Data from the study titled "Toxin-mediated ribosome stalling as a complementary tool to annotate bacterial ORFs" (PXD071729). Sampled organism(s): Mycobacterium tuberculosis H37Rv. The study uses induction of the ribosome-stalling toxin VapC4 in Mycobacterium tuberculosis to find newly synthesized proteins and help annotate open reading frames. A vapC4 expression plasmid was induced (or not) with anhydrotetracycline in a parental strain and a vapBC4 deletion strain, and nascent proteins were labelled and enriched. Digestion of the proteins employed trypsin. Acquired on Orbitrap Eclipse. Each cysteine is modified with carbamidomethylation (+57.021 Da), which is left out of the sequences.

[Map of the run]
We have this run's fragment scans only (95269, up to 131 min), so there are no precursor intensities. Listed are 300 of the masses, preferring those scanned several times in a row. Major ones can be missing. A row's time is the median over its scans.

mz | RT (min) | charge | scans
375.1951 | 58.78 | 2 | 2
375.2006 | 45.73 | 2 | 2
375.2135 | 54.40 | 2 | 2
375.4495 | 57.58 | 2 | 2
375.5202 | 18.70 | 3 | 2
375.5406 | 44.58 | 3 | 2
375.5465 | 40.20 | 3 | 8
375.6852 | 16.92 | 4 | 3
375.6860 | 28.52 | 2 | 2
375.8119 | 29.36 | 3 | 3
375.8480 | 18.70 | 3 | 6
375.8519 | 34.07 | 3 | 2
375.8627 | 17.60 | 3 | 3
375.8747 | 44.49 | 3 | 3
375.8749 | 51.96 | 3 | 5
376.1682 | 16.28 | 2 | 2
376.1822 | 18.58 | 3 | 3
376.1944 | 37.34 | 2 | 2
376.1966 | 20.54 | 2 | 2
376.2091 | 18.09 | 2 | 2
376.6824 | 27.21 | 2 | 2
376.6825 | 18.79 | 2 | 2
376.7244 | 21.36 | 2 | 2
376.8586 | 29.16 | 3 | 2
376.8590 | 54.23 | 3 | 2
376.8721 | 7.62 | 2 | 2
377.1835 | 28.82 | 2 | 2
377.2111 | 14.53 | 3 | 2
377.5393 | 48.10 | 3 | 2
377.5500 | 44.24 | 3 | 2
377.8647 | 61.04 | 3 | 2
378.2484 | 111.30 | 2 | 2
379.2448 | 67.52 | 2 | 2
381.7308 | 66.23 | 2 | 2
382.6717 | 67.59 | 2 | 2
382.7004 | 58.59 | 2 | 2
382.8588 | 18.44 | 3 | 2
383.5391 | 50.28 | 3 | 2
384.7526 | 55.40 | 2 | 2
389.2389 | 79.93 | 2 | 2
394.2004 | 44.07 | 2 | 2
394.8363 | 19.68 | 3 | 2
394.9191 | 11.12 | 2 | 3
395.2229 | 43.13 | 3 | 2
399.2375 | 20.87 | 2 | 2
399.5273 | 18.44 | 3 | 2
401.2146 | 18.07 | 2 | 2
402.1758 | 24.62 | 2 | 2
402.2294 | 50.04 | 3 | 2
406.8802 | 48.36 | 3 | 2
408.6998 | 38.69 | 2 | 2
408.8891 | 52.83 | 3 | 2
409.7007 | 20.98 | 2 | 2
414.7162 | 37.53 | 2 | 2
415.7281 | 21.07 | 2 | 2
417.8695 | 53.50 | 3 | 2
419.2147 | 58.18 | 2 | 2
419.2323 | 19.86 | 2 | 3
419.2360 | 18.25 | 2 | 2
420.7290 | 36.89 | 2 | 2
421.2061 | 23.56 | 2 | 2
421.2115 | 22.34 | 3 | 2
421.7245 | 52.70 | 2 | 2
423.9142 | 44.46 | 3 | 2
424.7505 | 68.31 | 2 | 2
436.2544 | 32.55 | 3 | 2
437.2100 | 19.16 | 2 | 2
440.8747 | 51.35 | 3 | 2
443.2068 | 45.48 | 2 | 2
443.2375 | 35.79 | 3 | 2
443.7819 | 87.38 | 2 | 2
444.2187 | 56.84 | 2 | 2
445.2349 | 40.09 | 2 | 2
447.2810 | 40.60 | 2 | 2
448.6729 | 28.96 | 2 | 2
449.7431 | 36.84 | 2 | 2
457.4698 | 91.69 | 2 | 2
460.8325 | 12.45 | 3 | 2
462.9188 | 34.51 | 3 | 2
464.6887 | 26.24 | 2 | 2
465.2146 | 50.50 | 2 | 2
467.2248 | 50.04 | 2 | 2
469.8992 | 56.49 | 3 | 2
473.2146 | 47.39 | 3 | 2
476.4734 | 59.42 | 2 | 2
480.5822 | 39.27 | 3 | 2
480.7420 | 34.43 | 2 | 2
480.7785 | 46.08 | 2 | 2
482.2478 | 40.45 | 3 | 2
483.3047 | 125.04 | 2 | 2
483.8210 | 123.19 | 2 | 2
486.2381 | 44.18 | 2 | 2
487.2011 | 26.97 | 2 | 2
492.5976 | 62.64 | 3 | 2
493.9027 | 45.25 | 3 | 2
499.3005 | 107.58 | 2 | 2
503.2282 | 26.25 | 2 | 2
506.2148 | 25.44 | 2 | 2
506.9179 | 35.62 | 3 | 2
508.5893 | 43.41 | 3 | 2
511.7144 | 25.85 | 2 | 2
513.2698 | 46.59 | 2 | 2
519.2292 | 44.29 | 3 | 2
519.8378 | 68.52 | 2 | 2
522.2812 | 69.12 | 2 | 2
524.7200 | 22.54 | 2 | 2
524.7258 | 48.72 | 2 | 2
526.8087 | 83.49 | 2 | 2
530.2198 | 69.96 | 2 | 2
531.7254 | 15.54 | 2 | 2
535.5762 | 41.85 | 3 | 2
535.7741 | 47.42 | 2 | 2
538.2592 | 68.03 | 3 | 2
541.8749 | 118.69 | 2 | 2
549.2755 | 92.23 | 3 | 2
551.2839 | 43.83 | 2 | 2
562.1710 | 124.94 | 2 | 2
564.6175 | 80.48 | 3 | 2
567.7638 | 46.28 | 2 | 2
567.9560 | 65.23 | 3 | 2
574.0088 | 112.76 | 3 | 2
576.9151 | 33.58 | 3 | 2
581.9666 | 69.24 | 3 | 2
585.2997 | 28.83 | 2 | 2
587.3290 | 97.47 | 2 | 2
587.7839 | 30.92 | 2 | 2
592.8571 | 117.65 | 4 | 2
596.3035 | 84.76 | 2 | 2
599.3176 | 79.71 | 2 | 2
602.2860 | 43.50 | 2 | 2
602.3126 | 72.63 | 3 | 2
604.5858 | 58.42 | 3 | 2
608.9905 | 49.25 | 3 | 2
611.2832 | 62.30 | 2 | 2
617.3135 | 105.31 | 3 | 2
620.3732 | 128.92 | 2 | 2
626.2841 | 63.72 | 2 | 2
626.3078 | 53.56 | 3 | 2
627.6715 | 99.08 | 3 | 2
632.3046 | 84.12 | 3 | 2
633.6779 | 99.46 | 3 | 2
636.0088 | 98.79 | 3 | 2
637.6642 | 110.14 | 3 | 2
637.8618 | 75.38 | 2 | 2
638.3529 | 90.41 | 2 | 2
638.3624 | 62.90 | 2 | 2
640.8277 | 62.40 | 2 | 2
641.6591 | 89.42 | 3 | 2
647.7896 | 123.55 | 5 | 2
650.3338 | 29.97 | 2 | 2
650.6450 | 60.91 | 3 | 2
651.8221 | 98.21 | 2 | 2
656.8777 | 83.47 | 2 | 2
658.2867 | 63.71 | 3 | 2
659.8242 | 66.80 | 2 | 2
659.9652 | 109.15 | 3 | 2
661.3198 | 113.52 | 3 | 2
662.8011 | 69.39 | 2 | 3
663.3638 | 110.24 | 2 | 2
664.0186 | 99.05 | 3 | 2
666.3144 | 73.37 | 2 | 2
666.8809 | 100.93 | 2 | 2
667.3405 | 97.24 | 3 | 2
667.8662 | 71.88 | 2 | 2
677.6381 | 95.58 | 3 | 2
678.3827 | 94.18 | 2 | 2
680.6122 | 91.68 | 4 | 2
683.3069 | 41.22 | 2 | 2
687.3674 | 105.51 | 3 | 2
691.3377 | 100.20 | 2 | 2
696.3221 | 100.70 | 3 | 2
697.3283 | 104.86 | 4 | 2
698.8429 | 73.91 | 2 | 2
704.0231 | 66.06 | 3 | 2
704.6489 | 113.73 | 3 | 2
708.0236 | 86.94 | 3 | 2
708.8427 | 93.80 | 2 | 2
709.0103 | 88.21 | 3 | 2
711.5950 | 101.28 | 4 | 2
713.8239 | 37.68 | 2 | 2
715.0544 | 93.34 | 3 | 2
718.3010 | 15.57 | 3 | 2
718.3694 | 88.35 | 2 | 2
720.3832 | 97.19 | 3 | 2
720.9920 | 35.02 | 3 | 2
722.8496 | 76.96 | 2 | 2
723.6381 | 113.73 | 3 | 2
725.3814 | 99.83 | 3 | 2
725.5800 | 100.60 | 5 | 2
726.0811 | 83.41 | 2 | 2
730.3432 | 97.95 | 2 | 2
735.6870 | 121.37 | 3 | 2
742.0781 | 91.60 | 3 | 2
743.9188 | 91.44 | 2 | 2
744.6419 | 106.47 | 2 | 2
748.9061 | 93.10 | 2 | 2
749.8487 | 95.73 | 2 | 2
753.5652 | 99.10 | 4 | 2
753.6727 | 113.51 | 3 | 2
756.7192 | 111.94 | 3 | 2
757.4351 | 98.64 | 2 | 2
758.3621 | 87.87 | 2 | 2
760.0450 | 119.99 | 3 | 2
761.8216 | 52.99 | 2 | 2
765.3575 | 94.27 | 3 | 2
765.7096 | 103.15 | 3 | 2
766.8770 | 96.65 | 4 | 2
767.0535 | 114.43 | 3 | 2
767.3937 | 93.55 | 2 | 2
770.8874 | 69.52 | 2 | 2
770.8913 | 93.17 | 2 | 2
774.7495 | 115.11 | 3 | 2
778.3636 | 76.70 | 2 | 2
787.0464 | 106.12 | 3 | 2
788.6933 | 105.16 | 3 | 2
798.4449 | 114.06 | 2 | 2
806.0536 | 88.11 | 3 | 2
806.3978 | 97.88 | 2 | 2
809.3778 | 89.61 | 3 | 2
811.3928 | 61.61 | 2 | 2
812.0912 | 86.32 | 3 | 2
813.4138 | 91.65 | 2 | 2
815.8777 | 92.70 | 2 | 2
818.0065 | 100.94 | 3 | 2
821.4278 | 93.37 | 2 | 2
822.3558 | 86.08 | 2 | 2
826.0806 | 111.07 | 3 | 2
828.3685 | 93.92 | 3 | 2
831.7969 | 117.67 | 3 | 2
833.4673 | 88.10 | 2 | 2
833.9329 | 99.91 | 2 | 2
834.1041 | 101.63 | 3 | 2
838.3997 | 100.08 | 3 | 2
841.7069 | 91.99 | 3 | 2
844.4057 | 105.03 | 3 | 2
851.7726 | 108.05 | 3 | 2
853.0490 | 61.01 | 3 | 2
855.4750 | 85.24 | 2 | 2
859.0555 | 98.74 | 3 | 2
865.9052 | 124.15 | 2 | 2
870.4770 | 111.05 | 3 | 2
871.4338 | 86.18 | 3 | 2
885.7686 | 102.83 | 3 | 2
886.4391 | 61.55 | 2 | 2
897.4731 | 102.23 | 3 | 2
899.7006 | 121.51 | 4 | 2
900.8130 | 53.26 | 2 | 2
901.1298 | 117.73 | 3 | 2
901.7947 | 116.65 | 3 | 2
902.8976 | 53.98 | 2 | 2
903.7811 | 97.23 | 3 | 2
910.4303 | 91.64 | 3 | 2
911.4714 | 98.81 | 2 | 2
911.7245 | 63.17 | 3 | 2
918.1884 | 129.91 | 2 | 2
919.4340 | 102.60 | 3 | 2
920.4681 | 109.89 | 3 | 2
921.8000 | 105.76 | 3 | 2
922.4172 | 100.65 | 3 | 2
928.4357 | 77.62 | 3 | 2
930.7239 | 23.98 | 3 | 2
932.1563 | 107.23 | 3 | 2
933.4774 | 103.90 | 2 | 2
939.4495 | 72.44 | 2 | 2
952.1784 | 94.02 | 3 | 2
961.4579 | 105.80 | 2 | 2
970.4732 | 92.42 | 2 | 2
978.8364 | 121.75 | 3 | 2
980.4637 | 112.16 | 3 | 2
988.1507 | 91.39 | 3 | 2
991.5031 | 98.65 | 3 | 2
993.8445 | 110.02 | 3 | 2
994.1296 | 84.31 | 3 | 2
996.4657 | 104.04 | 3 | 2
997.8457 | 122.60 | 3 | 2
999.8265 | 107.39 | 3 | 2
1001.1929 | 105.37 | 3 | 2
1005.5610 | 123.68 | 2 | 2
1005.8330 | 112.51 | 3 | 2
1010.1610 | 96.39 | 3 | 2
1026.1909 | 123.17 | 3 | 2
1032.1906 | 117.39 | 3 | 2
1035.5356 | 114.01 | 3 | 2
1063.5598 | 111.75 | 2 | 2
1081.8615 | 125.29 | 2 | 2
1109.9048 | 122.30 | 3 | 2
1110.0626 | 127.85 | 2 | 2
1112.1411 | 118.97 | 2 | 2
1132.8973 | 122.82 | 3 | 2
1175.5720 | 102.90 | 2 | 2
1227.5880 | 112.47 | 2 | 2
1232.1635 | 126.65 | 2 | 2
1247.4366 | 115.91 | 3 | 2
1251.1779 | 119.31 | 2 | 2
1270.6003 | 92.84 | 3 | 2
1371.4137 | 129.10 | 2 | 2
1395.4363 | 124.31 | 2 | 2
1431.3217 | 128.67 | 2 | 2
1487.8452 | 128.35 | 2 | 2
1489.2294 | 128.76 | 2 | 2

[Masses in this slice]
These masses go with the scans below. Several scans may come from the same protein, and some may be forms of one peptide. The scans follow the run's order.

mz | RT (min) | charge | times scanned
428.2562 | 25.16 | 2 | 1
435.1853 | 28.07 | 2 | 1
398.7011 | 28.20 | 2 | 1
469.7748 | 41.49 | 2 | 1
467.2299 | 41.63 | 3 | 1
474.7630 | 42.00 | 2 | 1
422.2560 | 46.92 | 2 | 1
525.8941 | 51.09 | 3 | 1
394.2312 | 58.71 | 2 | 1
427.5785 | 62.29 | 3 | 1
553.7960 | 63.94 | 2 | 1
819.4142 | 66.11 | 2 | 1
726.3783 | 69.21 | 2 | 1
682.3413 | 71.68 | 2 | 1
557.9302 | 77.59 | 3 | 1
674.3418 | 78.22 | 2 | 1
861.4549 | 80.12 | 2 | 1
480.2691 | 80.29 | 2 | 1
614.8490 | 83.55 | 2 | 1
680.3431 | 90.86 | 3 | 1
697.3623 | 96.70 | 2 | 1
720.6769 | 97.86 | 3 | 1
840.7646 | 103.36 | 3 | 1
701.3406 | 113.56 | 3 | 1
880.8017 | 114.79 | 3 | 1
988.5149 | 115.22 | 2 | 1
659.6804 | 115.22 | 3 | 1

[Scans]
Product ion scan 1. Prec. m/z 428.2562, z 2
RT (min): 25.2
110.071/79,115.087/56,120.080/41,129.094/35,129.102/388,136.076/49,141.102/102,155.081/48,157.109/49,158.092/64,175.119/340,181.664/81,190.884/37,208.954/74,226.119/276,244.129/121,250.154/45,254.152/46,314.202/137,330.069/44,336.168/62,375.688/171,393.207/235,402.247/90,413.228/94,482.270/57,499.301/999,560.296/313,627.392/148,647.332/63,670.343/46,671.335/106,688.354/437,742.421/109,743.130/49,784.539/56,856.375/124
Assignment: IDKPGVAR
Conf.: 99%
Assigned peaks: 157.109 y1-H2O; 158.092 y1-NH3; 175.119 y1; 250.154 y5++; 254.152 internal PGV; 314.202 y6++; 402.247 y4; 482.270 y5-NH3; 499.301 y5; 627.392 y6; 742.421 y7

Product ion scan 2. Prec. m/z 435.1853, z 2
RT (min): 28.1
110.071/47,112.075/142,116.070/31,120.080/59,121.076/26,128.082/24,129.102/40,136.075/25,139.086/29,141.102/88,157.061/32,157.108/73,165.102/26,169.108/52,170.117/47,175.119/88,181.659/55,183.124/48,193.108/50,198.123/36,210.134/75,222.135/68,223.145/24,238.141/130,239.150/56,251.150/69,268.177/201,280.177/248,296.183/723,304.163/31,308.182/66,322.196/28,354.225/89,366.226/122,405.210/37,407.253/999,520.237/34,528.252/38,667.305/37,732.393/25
Assignment: SDFDTER
Conf.: 90%
Assigned peaks: 120.080 imm(F); 157.108 y1-H2O; 175.119 y1; 304.163 y2; 405.210 y3; 520.237 y4; 667.305 y5

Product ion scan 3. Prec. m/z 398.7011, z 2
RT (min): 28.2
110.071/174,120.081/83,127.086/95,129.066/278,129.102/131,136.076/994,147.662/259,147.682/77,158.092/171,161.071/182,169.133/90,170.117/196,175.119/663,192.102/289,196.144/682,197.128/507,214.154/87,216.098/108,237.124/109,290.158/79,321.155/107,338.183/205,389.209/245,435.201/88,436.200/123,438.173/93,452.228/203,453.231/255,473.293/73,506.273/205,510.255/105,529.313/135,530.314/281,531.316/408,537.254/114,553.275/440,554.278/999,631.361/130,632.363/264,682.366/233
Assignment: unknown

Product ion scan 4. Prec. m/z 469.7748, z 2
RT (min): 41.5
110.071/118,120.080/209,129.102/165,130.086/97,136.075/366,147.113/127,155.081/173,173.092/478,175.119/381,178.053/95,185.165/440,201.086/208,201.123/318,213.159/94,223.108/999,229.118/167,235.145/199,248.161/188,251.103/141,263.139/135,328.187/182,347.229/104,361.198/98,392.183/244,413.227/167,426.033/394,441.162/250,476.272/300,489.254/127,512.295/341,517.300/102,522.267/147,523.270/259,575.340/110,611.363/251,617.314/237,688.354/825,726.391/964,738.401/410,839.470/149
Assignment: VLDVVHTR
Conf.: 99%
Assigned peaks: 110.071 imm(H); 175.119 y1; 185.165 a2; 213.159 b2; 328.187 b3; 413.227 y3; 512.295 y4; 611.363 y5; 726.391 y6; 839.470 y7

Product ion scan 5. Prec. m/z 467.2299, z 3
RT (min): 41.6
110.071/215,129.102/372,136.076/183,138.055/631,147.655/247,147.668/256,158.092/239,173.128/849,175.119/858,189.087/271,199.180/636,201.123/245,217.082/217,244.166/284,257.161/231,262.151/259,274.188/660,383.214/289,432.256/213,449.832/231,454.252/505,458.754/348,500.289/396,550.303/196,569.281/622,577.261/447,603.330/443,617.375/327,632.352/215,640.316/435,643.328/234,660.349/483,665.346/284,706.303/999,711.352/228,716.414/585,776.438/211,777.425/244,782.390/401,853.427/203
Assignment: AM[Oxidation]QSLAAAADAAHR
Conf.: 99%
Assigned peaks: 110.071 imm(H); 158.092 y1-NH3; 175.119 y1; 383.214 y3; 454.252 y4; 569.281 y5; 640.316 y6; 711.352 y7; 782.390 y8; 853.427 y9

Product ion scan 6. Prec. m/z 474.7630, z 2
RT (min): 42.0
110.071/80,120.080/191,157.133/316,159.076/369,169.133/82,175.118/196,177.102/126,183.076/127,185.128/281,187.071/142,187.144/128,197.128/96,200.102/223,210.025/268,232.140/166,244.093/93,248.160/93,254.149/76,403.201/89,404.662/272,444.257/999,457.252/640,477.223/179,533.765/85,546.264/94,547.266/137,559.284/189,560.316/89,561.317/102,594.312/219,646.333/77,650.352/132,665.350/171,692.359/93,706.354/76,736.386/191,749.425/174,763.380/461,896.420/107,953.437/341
Assignment: AQVTAMVTK
Conf.: 90%
Assigned peaks: 183.076 b2-NH3; 200.102 b2; 248.160 y2; 650.352 y6; 749.425 y7

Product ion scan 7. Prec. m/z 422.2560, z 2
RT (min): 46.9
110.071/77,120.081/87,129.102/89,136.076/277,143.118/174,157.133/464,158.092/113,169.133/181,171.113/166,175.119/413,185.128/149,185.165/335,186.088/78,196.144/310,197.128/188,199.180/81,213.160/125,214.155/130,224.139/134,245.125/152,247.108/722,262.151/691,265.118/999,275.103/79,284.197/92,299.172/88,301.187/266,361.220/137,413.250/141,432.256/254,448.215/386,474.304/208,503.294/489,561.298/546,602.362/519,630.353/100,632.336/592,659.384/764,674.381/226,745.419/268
Assignment: ALGQIVSR
Conf.: 99%
Assigned peaks: 157.133 a2; 158.092 y1-NH3; 175.119 y1; 185.128 b2; 214.155 a3; 224.139 b3-H2O; 245.125 y2-NH3; 262.151 y2; 299.172 internal LGQ; 361.220 y3; 413.250 prec-H2O++; 474.304 y4; 602.362 y5; 659.384 y6
Likely co-fragmented peptide: VAILADSR (2+), giving 171.113 b2; 284.197 b3; 448.215 y4; 561.298 y5; 674.381 y6; 745.419 y7

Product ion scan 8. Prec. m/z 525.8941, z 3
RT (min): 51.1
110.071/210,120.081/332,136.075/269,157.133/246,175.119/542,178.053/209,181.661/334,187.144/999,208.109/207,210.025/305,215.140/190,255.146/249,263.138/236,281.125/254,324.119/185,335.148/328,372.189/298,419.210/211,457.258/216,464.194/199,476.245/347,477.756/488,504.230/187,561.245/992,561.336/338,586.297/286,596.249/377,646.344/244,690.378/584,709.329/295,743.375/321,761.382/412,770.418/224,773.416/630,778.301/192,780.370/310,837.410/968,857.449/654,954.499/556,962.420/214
Assignment: EFEAHLAGCPECR
Conf.: 99%
Assigned peaks: 110.071 imm(H); 120.081 imm(F); 175.119 y1; 281.125 y4++; 335.148 y2; 464.194 y3; 561.245 y4; 596.249 b5-H2O; 709.329 b6-H2O; 778.301 y6; 780.370 b7-H2O; 962.420 y8

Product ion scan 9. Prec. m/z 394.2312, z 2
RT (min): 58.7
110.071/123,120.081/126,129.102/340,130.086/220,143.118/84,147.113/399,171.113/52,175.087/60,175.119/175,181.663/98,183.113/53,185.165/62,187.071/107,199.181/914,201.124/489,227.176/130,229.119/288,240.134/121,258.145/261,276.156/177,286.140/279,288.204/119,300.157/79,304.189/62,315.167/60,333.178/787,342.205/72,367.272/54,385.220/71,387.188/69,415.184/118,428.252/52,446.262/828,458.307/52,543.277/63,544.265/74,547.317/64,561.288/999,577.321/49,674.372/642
Assignment: LLDLGEK
Conf.: 99%
Assigned peaks: 129.102 y1-H2O; 130.086 y1-NH3; 143.118 internal LG-CO; 147.113 y1; 171.113 internal LG; 187.071 internal GE; 199.181 a2; 201.124 internal LD-CO; 227.176 b2; 229.119 internal LD; 258.145 y2-H2O; 276.156 y2; 286.140 internal DLG; 300.157 internal LGE; 315.167 y3-H2O; 333.178 y3; 342.205 b3; 415.184 internal DLGE; 428.252 y4-H2O; 446.262 y4; 543.277 y5-H2O; 544.265 y5-NH3; 561.288 y5; 674.372 y6

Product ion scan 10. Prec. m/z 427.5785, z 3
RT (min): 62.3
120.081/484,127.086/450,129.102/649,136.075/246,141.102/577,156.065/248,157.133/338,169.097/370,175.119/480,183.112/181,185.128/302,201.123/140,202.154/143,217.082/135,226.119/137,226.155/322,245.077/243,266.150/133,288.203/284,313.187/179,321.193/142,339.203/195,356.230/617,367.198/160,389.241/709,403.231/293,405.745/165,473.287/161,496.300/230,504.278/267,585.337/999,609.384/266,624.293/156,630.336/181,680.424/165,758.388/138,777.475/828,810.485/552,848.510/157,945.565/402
Assignment: LDELPKPAEIR
Conf.: 90%
Assigned peaks: 175.119 y1; 201.123 a2; 288.203 y2; 405.745 y7++; 585.337 y5; 810.485 y7

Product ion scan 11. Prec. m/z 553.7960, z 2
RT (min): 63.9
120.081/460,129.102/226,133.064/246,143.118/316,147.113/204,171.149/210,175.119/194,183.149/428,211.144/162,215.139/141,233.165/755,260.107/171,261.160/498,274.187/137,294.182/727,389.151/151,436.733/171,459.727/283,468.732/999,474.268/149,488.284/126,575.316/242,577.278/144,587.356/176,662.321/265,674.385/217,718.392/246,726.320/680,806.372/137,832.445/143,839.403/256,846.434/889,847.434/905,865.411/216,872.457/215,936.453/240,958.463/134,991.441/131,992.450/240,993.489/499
Assignment: IFGDVSGGLNK
Conf.: 99%
Assigned peaks: 120.081 imm(F); 129.102 y1-H2O; 147.113 y1; 233.165 a2; 261.160 b2; 488.284 y5; 575.316 y6; 674.385 y7; 846.434 b9; 847.434 b9 M+1; 993.489 y10

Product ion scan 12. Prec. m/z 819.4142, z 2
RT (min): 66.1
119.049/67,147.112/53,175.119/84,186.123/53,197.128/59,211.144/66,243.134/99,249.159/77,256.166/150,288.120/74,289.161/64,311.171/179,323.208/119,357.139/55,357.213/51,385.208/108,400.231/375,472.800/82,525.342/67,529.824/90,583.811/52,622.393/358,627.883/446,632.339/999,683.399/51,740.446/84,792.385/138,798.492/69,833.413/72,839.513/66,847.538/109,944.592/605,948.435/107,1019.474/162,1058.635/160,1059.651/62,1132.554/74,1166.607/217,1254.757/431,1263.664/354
Assignment: ESSAPPDDVQLVPGAR
Conf.: 90%
Assigned peaks: 175.119 y1; 357.139 b4-H2O; 400.231 y4; 583.811 y11++; 632.339 y12++; 740.446 y7; 839.513 y8; 1166.607 y11; 1263.664 y12
Likely co-fragmented peptide: AALEPVNPPKPPPAIK (2+), giving 147.112 y1; 256.166 b3; 385.208 b4; 525.342 y5; 622.393 y6; 847.538 y8; 944.592 y9; 1058.635 y10; 1254.757 y12

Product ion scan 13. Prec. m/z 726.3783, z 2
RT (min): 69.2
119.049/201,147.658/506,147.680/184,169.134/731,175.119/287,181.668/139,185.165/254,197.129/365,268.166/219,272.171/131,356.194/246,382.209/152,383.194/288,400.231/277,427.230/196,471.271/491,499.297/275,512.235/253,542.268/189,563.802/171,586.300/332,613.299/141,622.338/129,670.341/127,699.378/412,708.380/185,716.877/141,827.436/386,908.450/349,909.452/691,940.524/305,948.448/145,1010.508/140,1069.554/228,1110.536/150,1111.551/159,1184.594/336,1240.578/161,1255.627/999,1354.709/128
Assignment: PVADELQLDAPAGR
Conf.: 99%
Assigned peaks: 169.134 a2; 175.119 y1; 197.129 b2; 268.166 b3; 383.194 b4; 400.231 y4; 471.271 y5; 512.235 b5; 586.300 y6; 699.378 y7; 827.436 y8; 940.524 y9; 1069.554 y10; 1184.594 y11; 1255.627 y12; 1354.709 y13

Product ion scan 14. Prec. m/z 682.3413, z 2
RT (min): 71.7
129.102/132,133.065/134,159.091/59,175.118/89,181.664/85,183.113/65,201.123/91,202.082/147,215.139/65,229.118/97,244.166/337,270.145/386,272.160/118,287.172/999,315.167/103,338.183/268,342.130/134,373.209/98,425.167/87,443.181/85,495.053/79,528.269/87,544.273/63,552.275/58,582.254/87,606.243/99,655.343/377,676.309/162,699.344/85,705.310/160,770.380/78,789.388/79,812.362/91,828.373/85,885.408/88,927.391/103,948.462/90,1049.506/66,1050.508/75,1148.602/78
Assignment: SNILM[Oxidation]LGPTGCGK
Conf.: 90%
Assigned peaks: 129.102 y1-H2O; 202.082 b2; 287.172 a3; 315.167 b3; 676.309 y7; 789.388 y8; 1049.506 y10; 1050.508 y10 M+1
Likely co-fragmented peptide: SGTAHYAASGEQDAFDYVR (3+), giving 175.118 y1; 552.275 y4; 699.344 y5; 770.380 y6; 885.408 y7

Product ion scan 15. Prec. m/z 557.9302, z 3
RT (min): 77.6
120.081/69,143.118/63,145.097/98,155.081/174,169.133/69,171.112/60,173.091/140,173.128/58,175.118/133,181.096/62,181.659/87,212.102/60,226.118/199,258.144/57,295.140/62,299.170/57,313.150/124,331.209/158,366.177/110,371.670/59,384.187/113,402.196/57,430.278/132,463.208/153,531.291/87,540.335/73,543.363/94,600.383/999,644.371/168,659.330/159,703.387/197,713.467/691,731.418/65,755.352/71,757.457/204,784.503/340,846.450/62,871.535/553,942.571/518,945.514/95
Assignment: FCDHPLLEPVGACR with an M+1 precursor
Conf.: 25%
Close rivals: [Gln->pyro-Glu]-QQHGKPGSYHHEAGR 20%
Assigned peaks, taking the likeliest candidate: 120.081 imm(F); 175.118 y1; 463.208 y4; 659.330 y6
Likely co-fragmented peptide: ATASALGLVGVR (2+), giving 173.091 b2; 331.209 y3; 402.196 b5; 430.278 y4; 543.363 y5; 600.383 y6; 713.467 y7; 784.503 y8; 871.535 y9; 942.571 y10

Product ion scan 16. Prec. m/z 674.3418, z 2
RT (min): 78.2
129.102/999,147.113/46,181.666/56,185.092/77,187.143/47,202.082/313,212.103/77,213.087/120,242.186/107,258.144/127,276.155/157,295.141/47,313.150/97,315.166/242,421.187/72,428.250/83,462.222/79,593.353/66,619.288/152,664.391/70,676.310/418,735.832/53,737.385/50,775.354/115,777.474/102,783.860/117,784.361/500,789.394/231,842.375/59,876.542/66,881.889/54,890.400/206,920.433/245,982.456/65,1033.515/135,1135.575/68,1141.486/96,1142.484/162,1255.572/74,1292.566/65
Against scan 14, the neutral mass is about 16.00 Da lighter. The peaks in common include that scan's b2, b3, y7 and y8. Moved by the same mass: that scan's y10 to 1033.515.
Assignment: SNILMLGPTGCGK
Conf.: 99%
Assigned peaks: 129.102 y1-H2O; 147.113 y1; 202.082 b2; 313.150 internal GPTG; 315.166 b3; 421.187 y4; 428.250 b4; 619.288 y6; 676.310 y7; 789.394 y8; 920.433 y9; 1033.515 y10

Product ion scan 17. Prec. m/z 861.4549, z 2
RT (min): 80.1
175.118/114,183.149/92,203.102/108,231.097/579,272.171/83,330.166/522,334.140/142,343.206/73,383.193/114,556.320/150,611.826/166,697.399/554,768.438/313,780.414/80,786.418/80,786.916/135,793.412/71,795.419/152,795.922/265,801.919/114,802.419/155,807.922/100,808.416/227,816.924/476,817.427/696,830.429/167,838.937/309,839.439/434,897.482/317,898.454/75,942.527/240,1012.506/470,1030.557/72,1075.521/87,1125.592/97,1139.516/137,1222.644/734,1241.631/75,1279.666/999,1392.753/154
Assignment: TEVLGPIDEAPVSAAPR
Conf.: 99%
Assigned peaks: 175.118 y1; 203.102 a2; 231.097 b2; 272.171 y2; 330.166 b3; 343.206 y3; 383.193 internal GPID; 611.826 y12++; 697.399 y7; 768.438 y8; 801.919 y16-H2O++; 802.419 y16-NH3++; 897.482 y9; 1012.506 y10; 1125.592 y11; 1222.644 y12; 1279.666 y13; 1392.753 y14

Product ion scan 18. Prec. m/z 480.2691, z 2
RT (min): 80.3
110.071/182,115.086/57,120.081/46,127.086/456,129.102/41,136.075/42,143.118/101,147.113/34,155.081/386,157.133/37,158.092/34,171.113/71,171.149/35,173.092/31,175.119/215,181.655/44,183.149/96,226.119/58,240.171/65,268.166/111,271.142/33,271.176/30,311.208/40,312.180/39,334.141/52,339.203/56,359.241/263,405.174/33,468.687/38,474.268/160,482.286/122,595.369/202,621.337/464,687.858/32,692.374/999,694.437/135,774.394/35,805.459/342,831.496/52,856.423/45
Assignment: GPIAFDALR
Conf.: 99%
Assigned peaks: 120.081 imm(F); 127.086 a2; 155.081 b2; 158.092 y1-NH3; 175.119 y1; 240.171 a3; 268.166 b3; 271.176 y2-NH3; 311.208 a4; 334.141 internal AFD; 339.203 b4; 359.241 y3; 474.268 y4; 621.337 y5; 692.374 y6; 805.459 y7
Likely co-fragmented peptide: VAAENGHENYHVLGLHR (4+), giving 171.113 b2; 312.180 y2; 482.286 y4; 595.369 y5; 694.437 y6; 831.496 y7

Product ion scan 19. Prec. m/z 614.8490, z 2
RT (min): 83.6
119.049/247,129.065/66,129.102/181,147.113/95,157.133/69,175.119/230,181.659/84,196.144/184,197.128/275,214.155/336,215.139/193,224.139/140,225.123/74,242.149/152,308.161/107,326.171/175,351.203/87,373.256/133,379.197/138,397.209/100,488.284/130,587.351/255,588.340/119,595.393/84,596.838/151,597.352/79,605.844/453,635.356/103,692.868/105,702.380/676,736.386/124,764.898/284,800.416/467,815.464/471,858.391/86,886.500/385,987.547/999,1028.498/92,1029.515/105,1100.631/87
Assignment: QLTALDVDVVR
Conf.: 99%
Assigned peaks: 175.119 y1; 197.128 internal LT-H2O; 214.155 a2; 215.139 internal LT; 224.139 b2-H2O; 225.123 b2-NH3; 242.149 b2; 326.171 b3-NH3; 373.256 y3; 397.209 b4-NH3; 488.284 y4; 587.351 y5; 605.844 prec-H2O++; 702.380 y6; 815.464 y7; 886.500 y8; 987.547 y9; 1100.631 y10

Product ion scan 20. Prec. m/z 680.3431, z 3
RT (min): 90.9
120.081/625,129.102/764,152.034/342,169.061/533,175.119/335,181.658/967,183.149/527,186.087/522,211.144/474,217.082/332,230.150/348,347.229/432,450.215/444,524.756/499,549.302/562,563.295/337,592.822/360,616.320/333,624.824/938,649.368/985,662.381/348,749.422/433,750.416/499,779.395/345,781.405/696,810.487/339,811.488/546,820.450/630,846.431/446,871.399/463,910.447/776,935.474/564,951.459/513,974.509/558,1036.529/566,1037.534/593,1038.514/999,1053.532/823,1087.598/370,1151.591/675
Assignment: no confident match

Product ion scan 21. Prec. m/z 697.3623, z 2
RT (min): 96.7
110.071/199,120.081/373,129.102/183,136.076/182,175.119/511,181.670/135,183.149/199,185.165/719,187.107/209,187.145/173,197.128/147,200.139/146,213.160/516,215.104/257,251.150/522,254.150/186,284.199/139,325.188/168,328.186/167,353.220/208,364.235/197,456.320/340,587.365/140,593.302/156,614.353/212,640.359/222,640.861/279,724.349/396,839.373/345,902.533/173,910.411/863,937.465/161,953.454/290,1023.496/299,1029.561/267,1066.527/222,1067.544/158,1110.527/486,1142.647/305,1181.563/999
Assignment: VIASLADMGFVDR
Conf.: 99%
Assigned peaks: 120.081 imm(F); 175.119 y1; 185.165 a2; 187.107 internal VD-CO; 213.160 b2; 215.104 internal VD; 284.199 b3; 353.220 b4-H2O; 593.302 y5; 724.349 y6; 839.373 y7; 910.411 y8; 1023.496 y9; 1110.527 y10; 1181.563 y11
Likely co-fragmented peptide: IHLDEVVMPVLK (2+), giving 251.150 b2; 364.235 b3; 456.320 y4; 1029.561 y9; 1142.647 y10

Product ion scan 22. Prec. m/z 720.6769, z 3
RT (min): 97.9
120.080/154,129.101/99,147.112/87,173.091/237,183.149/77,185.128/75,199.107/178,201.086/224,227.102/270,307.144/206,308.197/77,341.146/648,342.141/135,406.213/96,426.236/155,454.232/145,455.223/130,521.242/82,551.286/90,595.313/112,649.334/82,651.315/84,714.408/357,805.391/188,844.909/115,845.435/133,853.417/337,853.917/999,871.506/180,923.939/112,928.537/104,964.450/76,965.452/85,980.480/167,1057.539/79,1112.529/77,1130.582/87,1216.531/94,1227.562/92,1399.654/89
Assignment: AEIDTTDHFADVMPEDLIK
Conf.: 90%
Assigned peaks: 120.080 imm(F); 129.101 y1-H2O; 147.112 y1; 173.091 a2; 201.086 b2; 714.408 y6; 845.435 y7; 923.939 y16++; 980.480 y17++; 1130.582 y10; 1216.531 b11

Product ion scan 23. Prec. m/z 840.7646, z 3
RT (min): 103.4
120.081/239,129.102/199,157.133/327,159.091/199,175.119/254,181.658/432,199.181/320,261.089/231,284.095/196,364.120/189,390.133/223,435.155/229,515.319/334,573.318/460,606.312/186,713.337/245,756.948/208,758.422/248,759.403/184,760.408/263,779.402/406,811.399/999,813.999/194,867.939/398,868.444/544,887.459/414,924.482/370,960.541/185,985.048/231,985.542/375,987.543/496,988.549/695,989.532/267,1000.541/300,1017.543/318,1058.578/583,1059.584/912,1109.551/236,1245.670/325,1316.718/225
Assignment: AIMEEVLLPVM[Oxidation]YDIPSRDDVAK
Conf.: 90%
Assigned peaks: 129.102 y1-H2O; 157.133 a2; 390.133 internal MEE; 713.337 y12++; 779.402 y14-CH4SO++; 811.399 y14++; 867.939 y15++; 868.444 y15++ M+1; 887.459 y8; 924.482 y16++; 1000.541 y9

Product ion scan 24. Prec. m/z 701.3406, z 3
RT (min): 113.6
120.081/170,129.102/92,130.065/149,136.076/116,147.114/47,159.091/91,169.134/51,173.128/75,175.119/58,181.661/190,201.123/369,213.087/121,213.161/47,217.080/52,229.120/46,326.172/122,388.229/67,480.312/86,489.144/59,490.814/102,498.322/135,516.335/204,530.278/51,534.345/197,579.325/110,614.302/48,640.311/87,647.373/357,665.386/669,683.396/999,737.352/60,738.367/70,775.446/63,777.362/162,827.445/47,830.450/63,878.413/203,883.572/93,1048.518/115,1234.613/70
Assignment: DIPDIWQWGITDADLESK
Conf.: 90%
Assigned peaks: 129.102 y1-H2O; 147.114 y1; 159.091 imm(W); 201.123 a2; 229.120 b2; 326.172 b3; 640.311 internal PDIWQ; 777.362 y7; 878.413 y8; 1048.518 y10

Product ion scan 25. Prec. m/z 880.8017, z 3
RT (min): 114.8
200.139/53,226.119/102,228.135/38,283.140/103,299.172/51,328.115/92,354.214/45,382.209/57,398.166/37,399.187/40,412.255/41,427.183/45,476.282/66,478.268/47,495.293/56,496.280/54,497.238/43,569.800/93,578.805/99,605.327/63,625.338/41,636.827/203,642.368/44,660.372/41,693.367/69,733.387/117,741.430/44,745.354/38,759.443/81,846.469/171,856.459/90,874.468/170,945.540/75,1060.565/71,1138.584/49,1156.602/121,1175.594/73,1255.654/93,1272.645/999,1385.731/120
Assignment: QVALTFVDPQGVLPDDVLQETLSR
Conf.: 99%
Assigned peaks: 200.139 a2; 226.119 internal PQ; 228.135 b2; 283.140 internal PQG; 299.172 b3; 328.115 internal PDD; 382.209 internal PQGV; 398.166 internal DPQG; 412.255 b4; 427.183 internal PDDV; 476.282 y4; 495.293 b5-H2O; 496.280 b5-NH3; 605.327 y5; 636.827 y11++; 642.368 b6-H2O; 660.372 b6; 693.367 y12++; 733.387 y6; 741.430 b7-H2O; 759.443 b7; 846.469 y7; 856.459 b8-H2O; 874.468 b8; 945.540 y8; 1060.565 y9; 1138.584 b11-H2O; 1156.602 b11; 1175.594 y10; 1272.645 y11; 1385.731 y12

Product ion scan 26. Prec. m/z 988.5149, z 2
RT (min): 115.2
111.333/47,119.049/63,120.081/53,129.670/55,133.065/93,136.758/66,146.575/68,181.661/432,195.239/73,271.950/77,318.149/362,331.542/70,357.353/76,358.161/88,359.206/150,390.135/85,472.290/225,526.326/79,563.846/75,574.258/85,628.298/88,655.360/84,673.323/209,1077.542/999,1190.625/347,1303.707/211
Assignment: AIMEEVLLPVMYDIPSR
Conf.: 90%
Assigned peaks: 358.161 internal EEV; 359.206 y3; 390.135 internal MEE; 472.290 y4; 574.258 b5; 673.323 b6; 1077.542 y9; 1190.625 y10; 1303.707 y11

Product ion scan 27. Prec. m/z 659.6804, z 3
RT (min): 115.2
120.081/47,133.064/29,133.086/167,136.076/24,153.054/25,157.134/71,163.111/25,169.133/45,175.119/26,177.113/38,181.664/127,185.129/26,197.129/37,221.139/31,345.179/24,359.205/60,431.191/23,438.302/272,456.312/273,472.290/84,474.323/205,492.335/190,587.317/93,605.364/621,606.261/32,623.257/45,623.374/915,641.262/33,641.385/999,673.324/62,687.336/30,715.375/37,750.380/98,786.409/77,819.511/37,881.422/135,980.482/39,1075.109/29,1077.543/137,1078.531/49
Assignment: AIMEEVLLPVMYDIPSR with an M+1 precursor
Conf.: 99%
Assigned peaks: 136.076 imm(Y); 157.134 a2; 175.119 y1; 185.129 b2; 359.205 y3; 472.290 y4; 587.317 y5; 673.324 b6; 750.380 y6; 786.409 b7; 881.422 y7; 980.482 y8; 1077.543 y9

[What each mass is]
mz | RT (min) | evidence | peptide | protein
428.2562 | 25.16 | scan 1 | IDKPGVAR | mviN
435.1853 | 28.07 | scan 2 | SDFDTER | Possible exported protein (O06796)
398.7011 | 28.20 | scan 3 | unknown | -
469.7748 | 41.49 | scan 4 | VLDVVHTR | mviN
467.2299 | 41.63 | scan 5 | AM[Oxidation]QSLAAAADAAHR | mviN
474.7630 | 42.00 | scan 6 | AQVTAMVTK | ruvC
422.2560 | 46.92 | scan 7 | ALGQIVSR | Possible exported protein (O06796)
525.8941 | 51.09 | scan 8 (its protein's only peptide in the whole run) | EFEAHLAGCPECR | rslA (rests on one peptide)
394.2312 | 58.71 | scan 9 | LLDLGEK | Methyltransferase (I6YGE4)
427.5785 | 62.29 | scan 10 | LDELPKPAEIR | clpX
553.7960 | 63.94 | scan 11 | IFGDVSGGLNK | mviN
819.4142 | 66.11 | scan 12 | ESSAPPDDVQLVPGAR | mviN
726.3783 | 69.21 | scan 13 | PVADELQLDAPAGR | mviN
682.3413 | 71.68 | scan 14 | SNILM[Oxidation]LGPTGCGK | clpX
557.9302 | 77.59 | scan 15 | FCDHPLLEPVGACR with an M+1 precursor (only a guess) | nuoG, if the peptide is right
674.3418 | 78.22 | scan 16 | SNILMLGPTGCGK | clpX
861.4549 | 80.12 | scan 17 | TEVLGPIDEAPVSAAPR | mviN
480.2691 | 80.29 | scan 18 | GPIAFDALR | mviN
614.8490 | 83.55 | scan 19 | QLTALDVDVVR | ruvC
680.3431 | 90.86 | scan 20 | unknown | -
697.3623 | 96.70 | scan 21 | VIASLADMGFVDR | Rv0880
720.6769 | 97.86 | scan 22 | AEIDTTDHFADVMPEDLIK | clpX
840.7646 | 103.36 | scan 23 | AIMEEVLLPVM[Oxidation]YDIPSRDDVAK | clpX
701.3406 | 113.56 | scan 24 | DIPDIWQWGITDADLESK | Methyltransferase (I6YGE4)
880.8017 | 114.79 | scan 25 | QVALTFVDPQGVLPDDVLQETLSR | mviN
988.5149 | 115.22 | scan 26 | AIMEEVLLPVMYDIPSR | clpX
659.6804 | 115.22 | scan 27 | AIMEEVLLPVMYDIPSR with an M+1 precursor | clpX

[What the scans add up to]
- Scans 1, 4, 5, 11, 12, 13, 17, 18 and 25: 9 peptides of Probable peptidoglycan biosynthesis protein MviN (mviN, P9WJK3). These scans cover residues 638-651, 676-684, 689-704, 735-758, 765-780, 811-824, 947-963 and 1004-1014 of its 1184 residues.
- Scans 2 and 7: 2 peptides of Possible exported protein (Rv1761c, O06796). These scans cover residues 2-8 and 96-103 of its 127 residues.
- Scans 6 and 19: 2 peptides of Crossover junction endodeoxyribonuclease RuvC (ruvC, P9WGV9). These scans cover residues 25-35 and 121-129 of its 188 residues.
- Scans 9 and 24: 2 peptides of Methyltransferase (Rv3528c, I6YGE4). These scans cover residues 146-152 and 187-204 of its 237 residues.
- Scans 10, 14, 16, 22, 23, 26 and 27: 5 peptides of ATP-dependent Clp protease ATP-binding subunit ClpX (clpX, P9WPB9). These scans cover residues 58-68, 115-127, 279-297 and 374-395 of its 426 residues.